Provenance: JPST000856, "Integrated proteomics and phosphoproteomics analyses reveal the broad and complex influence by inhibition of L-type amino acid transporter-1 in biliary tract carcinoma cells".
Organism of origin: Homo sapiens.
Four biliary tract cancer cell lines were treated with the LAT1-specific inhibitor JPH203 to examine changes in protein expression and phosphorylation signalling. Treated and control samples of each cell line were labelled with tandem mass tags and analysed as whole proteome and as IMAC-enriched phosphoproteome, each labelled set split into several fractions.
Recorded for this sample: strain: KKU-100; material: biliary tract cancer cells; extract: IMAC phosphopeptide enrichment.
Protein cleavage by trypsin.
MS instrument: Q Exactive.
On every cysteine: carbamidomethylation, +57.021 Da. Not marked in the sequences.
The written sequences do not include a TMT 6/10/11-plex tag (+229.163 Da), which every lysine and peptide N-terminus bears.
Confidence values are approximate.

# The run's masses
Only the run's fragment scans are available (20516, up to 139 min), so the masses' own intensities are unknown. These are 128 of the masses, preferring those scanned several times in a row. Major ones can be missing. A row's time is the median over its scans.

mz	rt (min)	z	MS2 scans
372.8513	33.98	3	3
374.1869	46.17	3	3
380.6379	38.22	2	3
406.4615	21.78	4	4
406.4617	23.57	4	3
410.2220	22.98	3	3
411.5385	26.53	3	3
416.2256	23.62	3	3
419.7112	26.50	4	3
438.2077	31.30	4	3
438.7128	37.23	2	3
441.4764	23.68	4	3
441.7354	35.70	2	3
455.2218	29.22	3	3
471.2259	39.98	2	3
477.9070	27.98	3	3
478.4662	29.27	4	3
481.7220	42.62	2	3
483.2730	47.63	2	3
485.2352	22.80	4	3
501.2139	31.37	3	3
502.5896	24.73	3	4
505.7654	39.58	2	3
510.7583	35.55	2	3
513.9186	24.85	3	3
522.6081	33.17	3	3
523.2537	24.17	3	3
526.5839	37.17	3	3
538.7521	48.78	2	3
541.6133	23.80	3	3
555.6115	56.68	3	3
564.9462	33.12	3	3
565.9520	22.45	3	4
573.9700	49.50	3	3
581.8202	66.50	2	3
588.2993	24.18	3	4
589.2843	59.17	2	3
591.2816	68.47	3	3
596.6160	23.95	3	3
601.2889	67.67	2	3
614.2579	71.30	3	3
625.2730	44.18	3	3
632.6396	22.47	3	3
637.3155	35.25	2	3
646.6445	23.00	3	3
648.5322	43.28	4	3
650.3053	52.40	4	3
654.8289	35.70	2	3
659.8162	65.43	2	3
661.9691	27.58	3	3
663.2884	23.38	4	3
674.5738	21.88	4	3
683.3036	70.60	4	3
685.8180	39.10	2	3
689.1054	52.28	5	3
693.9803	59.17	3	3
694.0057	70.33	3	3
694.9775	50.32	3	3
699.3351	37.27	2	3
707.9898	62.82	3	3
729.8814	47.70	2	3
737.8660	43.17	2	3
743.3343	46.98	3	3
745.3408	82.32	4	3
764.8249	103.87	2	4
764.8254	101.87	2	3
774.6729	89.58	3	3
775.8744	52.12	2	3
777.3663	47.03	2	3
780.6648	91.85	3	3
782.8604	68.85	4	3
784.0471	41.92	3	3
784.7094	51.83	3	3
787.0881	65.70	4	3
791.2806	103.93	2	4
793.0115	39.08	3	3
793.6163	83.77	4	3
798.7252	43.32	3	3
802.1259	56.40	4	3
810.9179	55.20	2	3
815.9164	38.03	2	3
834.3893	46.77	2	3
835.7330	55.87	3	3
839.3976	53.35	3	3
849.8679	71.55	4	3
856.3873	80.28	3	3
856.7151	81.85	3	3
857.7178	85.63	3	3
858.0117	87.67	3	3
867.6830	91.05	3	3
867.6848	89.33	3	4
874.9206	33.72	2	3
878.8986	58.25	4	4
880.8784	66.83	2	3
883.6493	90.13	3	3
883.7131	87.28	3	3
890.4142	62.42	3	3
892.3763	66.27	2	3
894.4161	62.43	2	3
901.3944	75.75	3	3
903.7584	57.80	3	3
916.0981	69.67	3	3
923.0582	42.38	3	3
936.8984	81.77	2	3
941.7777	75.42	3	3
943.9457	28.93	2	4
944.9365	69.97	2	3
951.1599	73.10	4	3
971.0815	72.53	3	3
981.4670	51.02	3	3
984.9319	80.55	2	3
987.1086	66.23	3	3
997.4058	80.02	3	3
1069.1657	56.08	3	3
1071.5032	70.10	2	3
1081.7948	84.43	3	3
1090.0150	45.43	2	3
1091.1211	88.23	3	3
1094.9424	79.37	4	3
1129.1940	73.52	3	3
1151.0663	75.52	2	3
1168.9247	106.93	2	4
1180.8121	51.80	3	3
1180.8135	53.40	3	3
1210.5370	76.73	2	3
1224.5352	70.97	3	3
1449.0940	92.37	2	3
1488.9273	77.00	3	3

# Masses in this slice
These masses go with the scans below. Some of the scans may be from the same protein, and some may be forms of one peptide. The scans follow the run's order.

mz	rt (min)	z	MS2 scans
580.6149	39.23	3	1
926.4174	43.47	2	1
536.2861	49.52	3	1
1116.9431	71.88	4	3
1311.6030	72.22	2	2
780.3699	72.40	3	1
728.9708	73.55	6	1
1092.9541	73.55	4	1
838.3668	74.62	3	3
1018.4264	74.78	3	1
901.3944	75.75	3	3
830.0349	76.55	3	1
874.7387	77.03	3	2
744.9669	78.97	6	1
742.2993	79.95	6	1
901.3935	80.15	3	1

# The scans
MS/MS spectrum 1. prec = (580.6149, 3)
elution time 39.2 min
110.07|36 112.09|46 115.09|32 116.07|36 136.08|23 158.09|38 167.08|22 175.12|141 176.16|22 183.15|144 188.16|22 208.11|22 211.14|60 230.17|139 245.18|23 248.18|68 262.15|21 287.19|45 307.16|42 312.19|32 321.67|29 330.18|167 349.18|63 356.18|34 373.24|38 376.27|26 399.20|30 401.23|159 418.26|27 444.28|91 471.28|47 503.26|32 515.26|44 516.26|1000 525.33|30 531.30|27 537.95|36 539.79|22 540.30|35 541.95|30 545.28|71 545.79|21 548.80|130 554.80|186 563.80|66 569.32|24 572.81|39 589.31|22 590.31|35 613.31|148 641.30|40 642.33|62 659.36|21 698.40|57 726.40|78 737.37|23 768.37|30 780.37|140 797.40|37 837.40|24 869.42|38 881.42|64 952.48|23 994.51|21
Interpreted peaks:
175.12: y1
262.15: y2
349.18: y3
659.36: y6
330.18: y6 2+
287.19: b1
401.23: b2
516.26: b3
613.31: b4
726.40: b5
158.09: y1-NH3
545.28: y5-NH3
642.33: y6-NH3
321.67: y6-NH3 2+
563.80: y11-H3PO4 2+
373.24: a2
698.40: a5
183.15: int(PL-CO)
211.14: int(PL)
312.19: int(PLT)
112.09: immonium R-NH3
230.17: cleaved tag
Assignment: GNDPLTSS[Phospho]PGRSSR
Estimated probability: 70%
Runners-up: GNDPLTS[Phospho]SPGRSSR (15%); GNDPLT[Phospho]SSPGRSSR (10%)
The peaks do not settle the modification site.
Protein: DNA replication licensing factor MCM2 (MCM2, P49736)

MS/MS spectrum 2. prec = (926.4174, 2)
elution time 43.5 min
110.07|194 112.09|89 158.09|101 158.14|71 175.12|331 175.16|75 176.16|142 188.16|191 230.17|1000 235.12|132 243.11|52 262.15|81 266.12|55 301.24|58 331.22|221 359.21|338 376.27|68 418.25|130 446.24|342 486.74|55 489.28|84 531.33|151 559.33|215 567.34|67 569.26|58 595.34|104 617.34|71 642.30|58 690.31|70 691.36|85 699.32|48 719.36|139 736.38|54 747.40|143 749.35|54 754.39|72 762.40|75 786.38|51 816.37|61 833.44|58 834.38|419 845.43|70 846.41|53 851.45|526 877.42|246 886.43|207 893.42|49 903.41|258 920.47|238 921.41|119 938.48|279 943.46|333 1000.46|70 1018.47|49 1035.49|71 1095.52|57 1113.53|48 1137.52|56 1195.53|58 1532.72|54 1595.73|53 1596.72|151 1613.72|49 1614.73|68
Interpreted peaks:
175.12: y1
262.15: y2
489.28: y4
617.34: y5
754.39: y6
851.45: y7
359.21: b1
446.24: b2
559.33: b3
719.36: b4
834.38: b5
158.09: y1-NH3
736.38: y6-H2O
833.44: y7-H2O
920.47: y8-H3PO4
1035.49: y9-H3PO4
1195.53: y10-H3PO4
816.37: b5-H2O
903.41: b6-H3PO4
1000.46: b7-H3PO4
1137.52: b8-H3PO4
569.26: b8-H3PO4 2+
690.31: b10-H3PO4 2+
331.22: a1
418.25: a2
531.33: a3
691.36: a4
877.42: prec-H3PO4 2+
235.12: int(PH)
243.11: int(QN)
266.12: int(HQ)
110.07: immonium H
112.09: immonium R-NH3
230.17: cleaved tag
Assignment: ESLCDS[Phospho]PHQNLSR
Estimated probability: 99%
Protein: U2 snRNP-associated SURP motif-containing protein (U2SURP, O15042)

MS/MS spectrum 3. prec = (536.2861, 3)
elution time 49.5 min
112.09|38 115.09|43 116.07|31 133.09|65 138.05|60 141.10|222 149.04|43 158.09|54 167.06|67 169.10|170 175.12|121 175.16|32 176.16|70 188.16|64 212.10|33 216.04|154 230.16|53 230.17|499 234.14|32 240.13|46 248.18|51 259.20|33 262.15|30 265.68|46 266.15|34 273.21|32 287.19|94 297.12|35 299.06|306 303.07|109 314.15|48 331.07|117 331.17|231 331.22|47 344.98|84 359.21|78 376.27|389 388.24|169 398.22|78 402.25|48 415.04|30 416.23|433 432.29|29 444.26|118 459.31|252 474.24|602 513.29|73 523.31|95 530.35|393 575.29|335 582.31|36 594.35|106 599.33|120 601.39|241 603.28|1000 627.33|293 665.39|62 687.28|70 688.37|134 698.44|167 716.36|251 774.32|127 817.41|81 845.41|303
Interpreted peaks:
376.27: y1
523.31: y2
594.35: y3
665.39: y4
359.21: b1
474.24: b2
603.28: b3
716.36: b4
845.41: b5
459.31: y2-CH4SO
530.35: y3-CH4SO
601.39: y4-CH4SO
698.44: y5-CH4SO
331.22: a1
575.29: a3
688.37: a4
817.41: a5
240.13: int(PAA)
230.17: cleaved tag
Assignment: EDEIEPAAM[Oxidation]K
Estimated probability: 99%
Protein: Nucleolin (NCL, P19338)

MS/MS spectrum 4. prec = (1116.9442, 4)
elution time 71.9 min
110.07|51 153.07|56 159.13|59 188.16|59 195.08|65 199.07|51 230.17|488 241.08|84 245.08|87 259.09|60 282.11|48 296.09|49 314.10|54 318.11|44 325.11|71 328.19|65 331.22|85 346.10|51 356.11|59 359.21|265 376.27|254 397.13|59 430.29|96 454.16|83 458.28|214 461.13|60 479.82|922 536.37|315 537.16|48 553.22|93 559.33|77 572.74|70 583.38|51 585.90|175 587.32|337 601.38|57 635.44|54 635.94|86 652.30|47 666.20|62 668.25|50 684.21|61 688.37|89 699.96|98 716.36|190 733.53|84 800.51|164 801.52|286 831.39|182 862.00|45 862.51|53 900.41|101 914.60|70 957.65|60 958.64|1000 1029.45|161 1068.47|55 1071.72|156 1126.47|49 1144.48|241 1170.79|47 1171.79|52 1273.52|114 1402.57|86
Interpreted peaks:
376.27: y1
733.53: y2
958.64: y4
479.82: y4 2+
1071.72: y5
536.37: y5 2+
1170.79: y6
585.90: y6 2+
635.44: y7 2+
699.96: y8 2+
359.21: b1
458.28: b2
587.32: b3
716.36: b4
831.39: b5
900.41: b6-H3PO4
1029.45: b7-H3PO4
1144.48: b8-H3PO4
1273.52: b9-H3PO4
1402.57: b10-H3PO4
331.22: a1
430.29: a2
559.33: a3
688.37: a4
241.08: int(EE-H2O)
245.08: int(ED)
259.09: int(EE)
328.19: int(EVV)
230.17: cleaved tag
1171.79: y6 isotope
Assignment: EVEEDS[Phospho]EDEEM[Oxidation]S[Phospho]EDEEDDS[Phospho]S[Phospho]GEEVVIPQKK
Estimated probability: 98%
Protein: Nucleolin (NCL, P19338)

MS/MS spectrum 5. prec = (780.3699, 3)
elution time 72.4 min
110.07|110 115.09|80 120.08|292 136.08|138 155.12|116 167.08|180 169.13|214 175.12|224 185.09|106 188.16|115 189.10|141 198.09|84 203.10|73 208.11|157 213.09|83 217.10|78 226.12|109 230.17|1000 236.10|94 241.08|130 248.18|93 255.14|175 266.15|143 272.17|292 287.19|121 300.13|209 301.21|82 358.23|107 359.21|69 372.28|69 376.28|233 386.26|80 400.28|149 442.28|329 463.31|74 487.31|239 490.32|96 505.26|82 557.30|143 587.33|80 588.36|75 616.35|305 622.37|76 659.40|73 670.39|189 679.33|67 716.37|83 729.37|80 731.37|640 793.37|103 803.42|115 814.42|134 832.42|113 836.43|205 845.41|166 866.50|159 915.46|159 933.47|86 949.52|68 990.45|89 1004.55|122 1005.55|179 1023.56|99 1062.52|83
Interpreted peaks:
287.19: b1
400.28: b2
487.31: b3
616.35: b4
731.37: b5
832.42: b6
933.47: b7
1062.52: b8
836.43: y5-H3PO4
949.52: y6-H3PO4
814.42: b6-H2O
915.46: b7-H2O
372.28: a2
588.36: a4
120.08: immonium F
230.17: cleaved tag
Assignment: GLSEDTTEETLKES[Phospho]FD
Estimated probability: 98%
Protein: Nucleolin (NCL, P19338)

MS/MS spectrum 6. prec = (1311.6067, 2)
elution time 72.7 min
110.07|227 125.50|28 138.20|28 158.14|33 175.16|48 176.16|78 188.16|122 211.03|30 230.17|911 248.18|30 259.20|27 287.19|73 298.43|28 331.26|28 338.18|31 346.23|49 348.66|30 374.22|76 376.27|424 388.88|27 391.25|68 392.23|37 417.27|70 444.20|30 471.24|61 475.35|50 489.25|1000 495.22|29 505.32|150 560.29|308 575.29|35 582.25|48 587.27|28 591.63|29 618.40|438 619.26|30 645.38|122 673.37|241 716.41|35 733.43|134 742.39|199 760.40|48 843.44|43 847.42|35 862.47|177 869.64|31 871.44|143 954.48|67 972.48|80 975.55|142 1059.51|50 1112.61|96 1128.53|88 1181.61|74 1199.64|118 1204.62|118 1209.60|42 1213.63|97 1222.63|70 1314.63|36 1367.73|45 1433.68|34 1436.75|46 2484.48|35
Interpreted peaks:
376.27: y1
505.32: y2
618.40: y3
733.43: y4
862.47: y5
975.55: y6
1112.61: y7
1199.64: y8
287.19: b1
374.22: b2
489.25: b3
560.29: b4
673.37: b5
760.40: b6
716.41: y4-NH3
1367.73: y10-H3PO4
471.24: b3-H2O
742.39: b6-H2O
871.44: b7-H2O
972.48: b8-H3PO4
1059.51: b9-H3PO4
259.20: a1
346.23: a2
645.38: a5
338.18: int(SHI)
495.22: int(HIED)
110.07: immonium H
230.17: cleaved tag
Assignment: GSDALSET[Phospho]SS[Phospho]VSHIEDLEK
Estimated probability: 60%
Runners-up: GSDALSETS[Phospho]S[Phospho]VSHIEDLEK (30%); GSDALS[Phospho]ETSS[Phospho]VSHIEDLEK (5%)
The peaks do not settle the modification site.
Protein: Pyridoxal-dependent decarboxylase domain-containing protein 1 (PDXDC1, Q6P996)

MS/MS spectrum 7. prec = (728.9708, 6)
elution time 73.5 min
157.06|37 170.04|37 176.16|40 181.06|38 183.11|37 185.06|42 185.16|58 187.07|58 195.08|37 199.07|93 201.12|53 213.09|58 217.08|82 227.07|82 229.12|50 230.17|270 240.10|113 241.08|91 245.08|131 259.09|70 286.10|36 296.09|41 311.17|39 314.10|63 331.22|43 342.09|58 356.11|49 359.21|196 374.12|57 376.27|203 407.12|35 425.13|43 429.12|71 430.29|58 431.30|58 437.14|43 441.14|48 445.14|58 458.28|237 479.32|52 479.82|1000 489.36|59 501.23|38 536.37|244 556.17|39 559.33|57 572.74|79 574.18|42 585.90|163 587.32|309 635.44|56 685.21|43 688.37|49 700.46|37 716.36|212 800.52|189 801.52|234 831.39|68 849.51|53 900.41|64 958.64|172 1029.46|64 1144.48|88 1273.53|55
Interpreted peaks:
376.27: y1
431.30: y3 2+
958.64: y4
479.82: y4 2+
536.37: y5 2+
585.90: y6 2+
635.44: y7 2+
359.21: b1
458.28: b2
587.32: b3
716.36: b4
831.39: b5
900.41: b6-H3PO4
1029.46: b7-H3PO4
1144.48: b8-H3PO4
1273.53: b9-H3PO4
331.22: a1
430.29: a2
559.33: a3
688.37: a4
187.07: int(GE)
201.12: int(VE-CO)
217.08: int(ED-CO)
227.07: int(ED-H2O)
229.12: int(VE)
241.08: int(EE-H2O)
245.08: int(ED)
259.09: int(EE)
356.11: int(EED-H2O)
374.12: int(EED)
230.17: cleaved tag
Assignment: EVEEDS[Phospho]EDEEMS[Phospho]EDEEDDS[Phospho]SGEEVVIPQKK
Estimated probability: 40%
Runners-up: EVEEDS[Phospho]EDEEMS[Phospho]EDEEDDSS[Phospho]GEEVVIPQKK (30%); EVEEDS[Phospho]EDEEMSEDEEDDS[Phospho]S[Phospho]GEEVVIPQKK (30%)
The peaks do not settle the modification site.
Protein: Nucleolin (NCL, P19338)

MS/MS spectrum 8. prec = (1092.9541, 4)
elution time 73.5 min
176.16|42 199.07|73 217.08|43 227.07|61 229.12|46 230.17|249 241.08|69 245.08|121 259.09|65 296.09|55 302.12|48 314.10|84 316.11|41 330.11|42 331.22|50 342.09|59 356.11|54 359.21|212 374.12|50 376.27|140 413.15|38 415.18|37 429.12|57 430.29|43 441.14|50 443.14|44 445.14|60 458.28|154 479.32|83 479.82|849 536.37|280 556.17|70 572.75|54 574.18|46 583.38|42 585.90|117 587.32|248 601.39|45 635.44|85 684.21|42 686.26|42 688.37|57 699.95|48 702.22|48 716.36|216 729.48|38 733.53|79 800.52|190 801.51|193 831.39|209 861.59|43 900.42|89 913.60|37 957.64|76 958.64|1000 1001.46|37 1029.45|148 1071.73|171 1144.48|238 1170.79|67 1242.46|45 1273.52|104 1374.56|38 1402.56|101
Interpreted peaks:
376.27: y1
733.53: y2
861.59: y3
958.64: y4
479.82: y4 2+
1071.73: y5
536.37: y5 2+
1170.79: y6
585.90: y6 2+
635.44: y7 2+
699.95: y8 2+
359.21: b1
458.28: b2
587.32: b3
716.36: b4
831.39: b5
1242.46: b8
900.42: b6-H3PO4
1029.45: b7-H3PO4
1144.48: b8-H3PO4
1273.52: b9-H3PO4
1402.56: b10-H3PO4
331.22: a1
430.29: a2
688.37: a4
217.08: int(ED-CO)
227.07: int(ED-H2O)
229.12: int(VE)
241.08: int(EE-H2O)
245.08: int(ED)
259.09: int(EE)
316.11: int(GEE)
356.11: int(EED-H2O)
374.12: int(EED)
415.18: int(GEEV)
583.38: int(PQK)
230.17: cleaved tag
Assignment: EVEEDS[Phospho]EDEEMS[Phospho]EDEEDDS[Phospho]SGEEVVIPQKK
Estimated probability: 40%
Runners-up: EVEEDS[Phospho]EDEEMS[Phospho]EDEEDDSS[Phospho]GEEVVIPQKK (35%); EVEEDS[Phospho]EDEEMSEDEEDDS[Phospho]S[Phospho]GEEVVIPQKK (25%)
The peaks do not settle the modification site.
Protein: Nucleolin (NCL, P19338)

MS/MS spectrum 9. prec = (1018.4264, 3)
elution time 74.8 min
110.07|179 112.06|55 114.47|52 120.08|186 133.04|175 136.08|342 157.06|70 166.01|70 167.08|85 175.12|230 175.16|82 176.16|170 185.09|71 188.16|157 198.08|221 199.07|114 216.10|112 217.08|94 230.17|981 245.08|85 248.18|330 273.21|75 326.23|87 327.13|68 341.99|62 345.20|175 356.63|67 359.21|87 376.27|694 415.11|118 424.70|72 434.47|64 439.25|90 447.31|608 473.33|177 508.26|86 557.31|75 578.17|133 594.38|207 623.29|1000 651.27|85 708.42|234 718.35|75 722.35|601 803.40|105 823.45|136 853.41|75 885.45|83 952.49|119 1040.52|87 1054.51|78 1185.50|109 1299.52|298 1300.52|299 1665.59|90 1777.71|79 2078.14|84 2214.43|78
Interpreted peaks:
376.27: y1
447.31: y2
594.38: y3
708.42: y4
823.45: y5
952.49: y6
345.20: b1
508.26: b2
623.29: b3
722.35: b4
199.07: int(ES-H2O)
216.10: int(SQ)
217.08: int(ES)
245.08: int(ED)
120.08: immonium F
133.04: immonium C(cam)
136.08: immonium Y
230.17: cleaved tag
Assignment: DYDVYS[Phospho]DNDICSQESEDNFAK as its M+1 isotope
Estimated probability: 35%
Runners-up: DYDVYSDNDICSQES[Phospho]EDNFAK as its M+1 isotope (30%); DYDVYSDNDICS[Phospho]QESEDNFAK as its M+1 isotope (15%); DYDVY[Phospho]SDNDICSQESEDNFAK as its M+1 isotope (10%)
The peaks do not settle the modification site.
Protein: Zinc finger CCCH domain-containing protein 8 (ZC3H8, Q8N5P1)

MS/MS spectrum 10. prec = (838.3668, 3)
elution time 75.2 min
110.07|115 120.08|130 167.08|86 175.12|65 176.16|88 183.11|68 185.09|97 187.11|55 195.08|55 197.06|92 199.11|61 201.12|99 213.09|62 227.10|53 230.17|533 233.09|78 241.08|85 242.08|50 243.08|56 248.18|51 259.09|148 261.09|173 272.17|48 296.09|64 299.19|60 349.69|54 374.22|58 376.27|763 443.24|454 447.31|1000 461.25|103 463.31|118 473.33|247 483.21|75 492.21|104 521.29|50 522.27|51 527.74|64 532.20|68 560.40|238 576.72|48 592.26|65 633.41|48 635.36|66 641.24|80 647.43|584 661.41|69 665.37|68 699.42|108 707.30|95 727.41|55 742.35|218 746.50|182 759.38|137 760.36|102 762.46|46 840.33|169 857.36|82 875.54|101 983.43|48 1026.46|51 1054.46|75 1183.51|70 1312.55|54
Interpreted peaks: none made
Assignment: unassigned

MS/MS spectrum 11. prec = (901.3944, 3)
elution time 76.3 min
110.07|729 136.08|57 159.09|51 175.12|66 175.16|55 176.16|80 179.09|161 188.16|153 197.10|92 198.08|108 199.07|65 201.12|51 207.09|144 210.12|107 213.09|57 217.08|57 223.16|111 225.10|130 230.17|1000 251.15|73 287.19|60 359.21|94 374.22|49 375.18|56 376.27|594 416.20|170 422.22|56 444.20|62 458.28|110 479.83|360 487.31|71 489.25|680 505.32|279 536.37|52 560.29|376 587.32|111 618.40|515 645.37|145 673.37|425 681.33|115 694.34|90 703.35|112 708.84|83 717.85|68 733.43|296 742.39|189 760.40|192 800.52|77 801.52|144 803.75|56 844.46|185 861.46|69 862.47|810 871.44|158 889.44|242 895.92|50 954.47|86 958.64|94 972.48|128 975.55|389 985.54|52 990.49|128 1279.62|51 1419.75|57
Interpreted peaks:
376.27: y1
505.32: y2
618.40: y3
733.43: y4
862.47: y5
975.55: y6
1279.62: y8
287.19: b1
374.22: b2
489.25: b3
560.29: b4
673.37: b5
760.40: b6
889.44: b7
990.49: b8
487.31: y2-H2O
844.46: y5-H2O
681.33: y9-NH3 2+
742.39: b6-H2O
871.44: b7-H2O
972.48: b8-H2O
645.37: a5
199.07: int(SE-H2O)
201.12: int(LS)
217.08: int(SE)
223.16: int(HI-CO)
251.15: int(HI)
110.07: immonium H
230.17: cleaved tag
Assignment: GSDALSETS[Phospho]S[Phospho]VS[Phospho]HIEDLEK
Estimated probability: 90%
Protein: Pyridoxal-dependent decarboxylase domain-containing protein 1 (PDXDC1, Q6P996)

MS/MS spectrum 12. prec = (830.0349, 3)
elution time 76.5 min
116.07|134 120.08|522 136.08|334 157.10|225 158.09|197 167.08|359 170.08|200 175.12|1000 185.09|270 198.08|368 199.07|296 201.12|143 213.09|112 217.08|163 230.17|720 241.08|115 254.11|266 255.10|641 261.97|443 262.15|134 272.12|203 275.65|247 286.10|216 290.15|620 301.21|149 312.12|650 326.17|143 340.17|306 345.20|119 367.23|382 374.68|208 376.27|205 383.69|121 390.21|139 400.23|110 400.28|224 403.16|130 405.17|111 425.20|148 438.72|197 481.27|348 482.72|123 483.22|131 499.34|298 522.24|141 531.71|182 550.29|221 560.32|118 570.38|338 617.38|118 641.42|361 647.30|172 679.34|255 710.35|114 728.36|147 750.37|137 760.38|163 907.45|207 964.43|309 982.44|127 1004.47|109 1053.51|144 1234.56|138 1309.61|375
Interpreted peaks:
175.12: y1
290.15: y2
405.17: y3
647.30: y5
760.38: y6
907.45: y7
1309.61: y11
367.23: b1
481.27: b2
158.09: y1-NH3
550.29: b3-H3PO4
275.65: b3-H3PO4 2+
679.34: b4-H3PO4
340.17: b4-H3PO4 2+
383.69: b5-H3PO4 2+
982.44: b7-H3PO4
531.71: b7-H2O 2+
254.11: int(PSS-H2O)
272.12: int(PSS)
403.16: int(PSSM)
120.08: immonium F
230.17: cleaved tag
Assignment: HNS[Phospho]ESESVPSSMFILEDDR
Estimated probability: 98%
Protein: Rapamycin-insensitive companion of mTOR (RICTOR, Q6R327)

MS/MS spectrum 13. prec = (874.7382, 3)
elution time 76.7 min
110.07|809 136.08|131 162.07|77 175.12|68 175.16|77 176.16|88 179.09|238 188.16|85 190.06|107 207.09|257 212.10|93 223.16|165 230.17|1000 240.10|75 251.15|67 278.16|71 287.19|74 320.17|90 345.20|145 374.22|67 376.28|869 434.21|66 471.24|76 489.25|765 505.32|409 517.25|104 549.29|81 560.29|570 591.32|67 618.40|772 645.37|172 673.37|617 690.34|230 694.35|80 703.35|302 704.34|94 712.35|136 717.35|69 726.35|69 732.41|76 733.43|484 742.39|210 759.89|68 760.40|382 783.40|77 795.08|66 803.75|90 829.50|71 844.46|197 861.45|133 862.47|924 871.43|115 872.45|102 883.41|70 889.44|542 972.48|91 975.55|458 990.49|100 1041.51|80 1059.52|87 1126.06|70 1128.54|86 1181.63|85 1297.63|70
Relative to scan 11, this peptide measures about 79.97 Da lighter. Recurring here: that scan's b7, b8, y1, y2, y3, y4, y5 and y6.
Interpreted peaks:
376.28: y1
505.32: y2
618.40: y3
733.43: y4
862.47: y5
975.55: y6
287.19: b1
374.22: b2
489.25: b3
560.29: b4
673.37: b5
760.40: b6
889.44: b7
990.49: b8
844.46: y5-H2O
1181.63: y8-H3PO4
591.32: y8-H3PO4 2+
471.24: b3-H2O
742.39: b6-H2O
871.43: b7-H2O
972.48: b8-H2O
1059.52: b9-H3PO4
645.37: a5
732.41: a6
861.45: a7
223.16: int(HI-CO)
251.15: int(HI)
110.07: immonium H
230.17: cleaved tag
Assignment: GSDALSETS[Phospho]SVS[Phospho]HIEDLEK
Estimated probability: 50%
Runners-up: GSDALSETSS[Phospho]VS[Phospho]HIEDLEK (40%)
The peaks do not settle the modification site.
Protein: Pyridoxal-dependent decarboxylase domain-containing protein 1 (PDXDC1, Q6P996)

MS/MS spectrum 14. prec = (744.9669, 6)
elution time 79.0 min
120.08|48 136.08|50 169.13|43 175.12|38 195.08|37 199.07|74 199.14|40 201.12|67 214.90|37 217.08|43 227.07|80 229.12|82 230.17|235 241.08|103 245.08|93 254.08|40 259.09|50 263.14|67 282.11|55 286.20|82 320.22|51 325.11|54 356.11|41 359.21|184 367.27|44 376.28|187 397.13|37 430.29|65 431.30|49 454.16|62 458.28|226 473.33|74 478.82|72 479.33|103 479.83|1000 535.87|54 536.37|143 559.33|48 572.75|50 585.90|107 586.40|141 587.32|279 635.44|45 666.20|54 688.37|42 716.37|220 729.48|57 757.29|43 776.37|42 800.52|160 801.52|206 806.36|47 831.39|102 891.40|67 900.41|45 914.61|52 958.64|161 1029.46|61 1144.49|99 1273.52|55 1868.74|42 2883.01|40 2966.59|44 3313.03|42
Same neutral mass as scan 4, in a different charge state, but 7 min later. The peaks in common include scan 4's b4, b5, y1, y4, y4 2+, y5 2+, y6 2+ and y7 2+.
Interpreted peaks:
376.28: y1
367.27: y2 2+
431.30: y3 2+
958.64: y4
479.83: y4 2+
320.22: y4 3+
536.37: y5 2+
585.90: y6 2+
635.44: y7 2+
359.21: b1
458.28: b2
587.32: b3
716.37: b4
831.39: b5
900.41: b6-H3PO4
1029.46: b7-H3PO4
1144.49: b8-H3PO4
1273.52: b9-H3PO4
430.29: a2
559.33: a3
688.37: a4
199.14: int(VV)
201.12: int(VE-CO)
217.08: int(ED-CO)
227.07: int(ED-H2O)
229.12: int(VE)
241.08: int(EE-H2O)
245.08: int(ED)
259.09: int(EE)
230.17: cleaved tag
586.40: y6 2+ isotope
Assignment: EVEEDS[Phospho]EDEEM[Oxidation]S[Phospho]EDEEDDS[Phospho]S[Phospho]GEEVVIPQKK
Estimated probability: 98%
Protein: Nucleolin (NCL, P19338)

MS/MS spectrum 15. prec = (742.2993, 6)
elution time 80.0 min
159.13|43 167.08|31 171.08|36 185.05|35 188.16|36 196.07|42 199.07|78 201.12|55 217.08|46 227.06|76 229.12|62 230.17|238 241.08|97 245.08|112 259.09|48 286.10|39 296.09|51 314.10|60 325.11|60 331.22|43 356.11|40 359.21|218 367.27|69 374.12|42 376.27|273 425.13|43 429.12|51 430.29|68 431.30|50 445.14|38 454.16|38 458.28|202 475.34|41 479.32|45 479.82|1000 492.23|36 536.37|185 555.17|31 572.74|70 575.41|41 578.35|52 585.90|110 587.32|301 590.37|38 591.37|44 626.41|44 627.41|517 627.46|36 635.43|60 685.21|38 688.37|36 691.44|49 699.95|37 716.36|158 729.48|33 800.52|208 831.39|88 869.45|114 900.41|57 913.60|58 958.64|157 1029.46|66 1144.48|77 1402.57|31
Relative to scan 4, this peptide measures about 16.00 Da lighter. Shared peaks include scan 4's b5, y1, y4, y4 2+, y5 2+, y6 2+, y7 2+ and y8 2+.
Interpreted peaks:
376.27: y1
367.27: y2 2+
431.30: y3 2+
958.64: y4
479.82: y4 2+
536.37: y5 2+
585.90: y6 2+
635.43: y7 2+
699.95: y8 2+
359.21: b1
458.28: b2
587.32: b3
716.36: b4
831.39: b5
691.44: y8-NH3 2+
900.41: b6-H3PO4
1029.46: b7-H3PO4
1144.48: b8-H3PO4
1402.57: b10-H3PO4
331.22: a1
430.29: a2
688.37: a4
201.12: int(VE-CO)
217.08: int(ED-CO)
227.06: int(ED-H2O)
229.12: int(VE)
241.08: int(EE-H2O)
245.08: int(ED)
259.09: int(EE)
356.11: int(EED-H2O)
374.12: int(EED)
230.17: cleaved tag
Assignment: EVEEDS[Phospho]EDEEMS[Phospho]EDEEDDS[Phospho]S[Phospho]GEEVVIPQKK
Estimated probability: 98%
Protein: Nucleolin (NCL, P19338)

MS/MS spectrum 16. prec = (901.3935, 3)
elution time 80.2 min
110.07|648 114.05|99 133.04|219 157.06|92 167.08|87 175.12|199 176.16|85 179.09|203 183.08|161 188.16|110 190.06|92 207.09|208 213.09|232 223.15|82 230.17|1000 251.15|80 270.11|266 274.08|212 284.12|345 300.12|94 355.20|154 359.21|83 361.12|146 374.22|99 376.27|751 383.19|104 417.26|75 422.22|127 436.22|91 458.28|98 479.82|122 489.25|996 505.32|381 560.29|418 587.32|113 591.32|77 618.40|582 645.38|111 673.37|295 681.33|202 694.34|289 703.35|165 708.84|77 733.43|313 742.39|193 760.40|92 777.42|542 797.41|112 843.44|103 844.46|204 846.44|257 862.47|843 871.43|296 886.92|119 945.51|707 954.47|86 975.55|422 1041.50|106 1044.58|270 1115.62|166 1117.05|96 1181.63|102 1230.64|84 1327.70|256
Interpreted peaks:
376.27: y1
505.32: y2
618.40: y3
733.43: y4
862.47: y5
975.55: y6
374.22: b2
489.25: b3
560.29: b4
673.37: b5
844.46: y5-H2O
1181.63: y8-H3PO4
591.32: y8-H3PO4 2+
681.33: y9-NH3 2+
742.39: b6-H3PO4
871.43: b7-H3PO4
645.38: a5
223.15: int(HI-CO)
251.15: int(HI)
110.07: immonium H
230.17: cleaved tag
Assignment: GSDALS[Phospho]ETS[Phospho]SVS[Phospho]HIEDLEK
Estimated probability: 25%
Runners-up: GSDALSET[Phospho]S[Phospho]SVS[Phospho]HIEDLEK (20%); GSDALS[Phospho]ETSS[Phospho]VS[Phospho]HIEDLEK (15%); GSDALS[Phospho]ET[Phospho]SSVS[Phospho]HIEDLEK (15%)
The peaks do not settle the modification site.
Protein: Pyridoxal-dependent decarboxylase domain-containing protein 1 (PDXDC1, Q6P996), if the peptide is right

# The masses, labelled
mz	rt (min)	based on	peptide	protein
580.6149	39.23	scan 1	GNDPLTSS[Phospho]PGRSSR (site uncertain)	MCM2
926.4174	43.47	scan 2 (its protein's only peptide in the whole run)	ESLCDS[Phospho]PHQNLSR	U2SURP (rests on one peptide)
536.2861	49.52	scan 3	EDEIEPAAM[Oxidation]K	NCL
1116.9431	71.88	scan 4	EVEEDS[Phospho]EDEEM[Oxidation]S[Phospho]EDEEDDS[Phospho]S[Phospho]GEEVVIPQKK	NCL
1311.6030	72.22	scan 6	GSDALSET[Phospho]SS[Phospho]VSHIEDLEK (site uncertain)	PDXDC1
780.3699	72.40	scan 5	GLSEDTTEETLKES[Phospho]FD	NCL
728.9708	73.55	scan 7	EVEEDS[Phospho]EDEEMS[Phospho]EDEEDDS[Phospho]SGEEVVIPQKK (site uncertain)	NCL
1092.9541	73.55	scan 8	EVEEDS[Phospho]EDEEMS[Phospho]EDEEDDS[Phospho]SGEEVVIPQKK (site uncertain)	NCL
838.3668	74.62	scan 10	unknown	-
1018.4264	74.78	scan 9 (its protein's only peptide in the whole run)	DYDVYS[Phospho]DNDICSQESEDNFAK as its M+1 isotope (site uncertain)	ZC3H8 (rests on one peptide)
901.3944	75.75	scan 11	GSDALSETS[Phospho]S[Phospho]VS[Phospho]HIEDLEK	PDXDC1
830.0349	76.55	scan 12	HNS[Phospho]ESESVPSSMFILEDDR	RICTOR
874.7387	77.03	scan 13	GSDALSETS[Phospho]SVS[Phospho]HIEDLEK (site uncertain)	PDXDC1
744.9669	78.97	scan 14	EVEEDS[Phospho]EDEEM[Oxidation]S[Phospho]EDEEDDS[Phospho]S[Phospho]GEEVVIPQKK	NCL
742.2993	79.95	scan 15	EVEEDS[Phospho]EDEEMS[Phospho]EDEEDDS[Phospho]S[Phospho]GEEVVIPQKK	NCL
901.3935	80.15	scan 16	GSDALS[Phospho]ETS[Phospho]SVS[Phospho]HIEDLEK (only a guess)	PDXDC1, if the peptide is right

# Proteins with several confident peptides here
- Scans 3, 4, 5, 7, 8, 14 and 15: 3 peptides of Nucleolin (NCL, P19338). These scans cover residues 23-52, 167-176 and 578-593 of its 710 residues.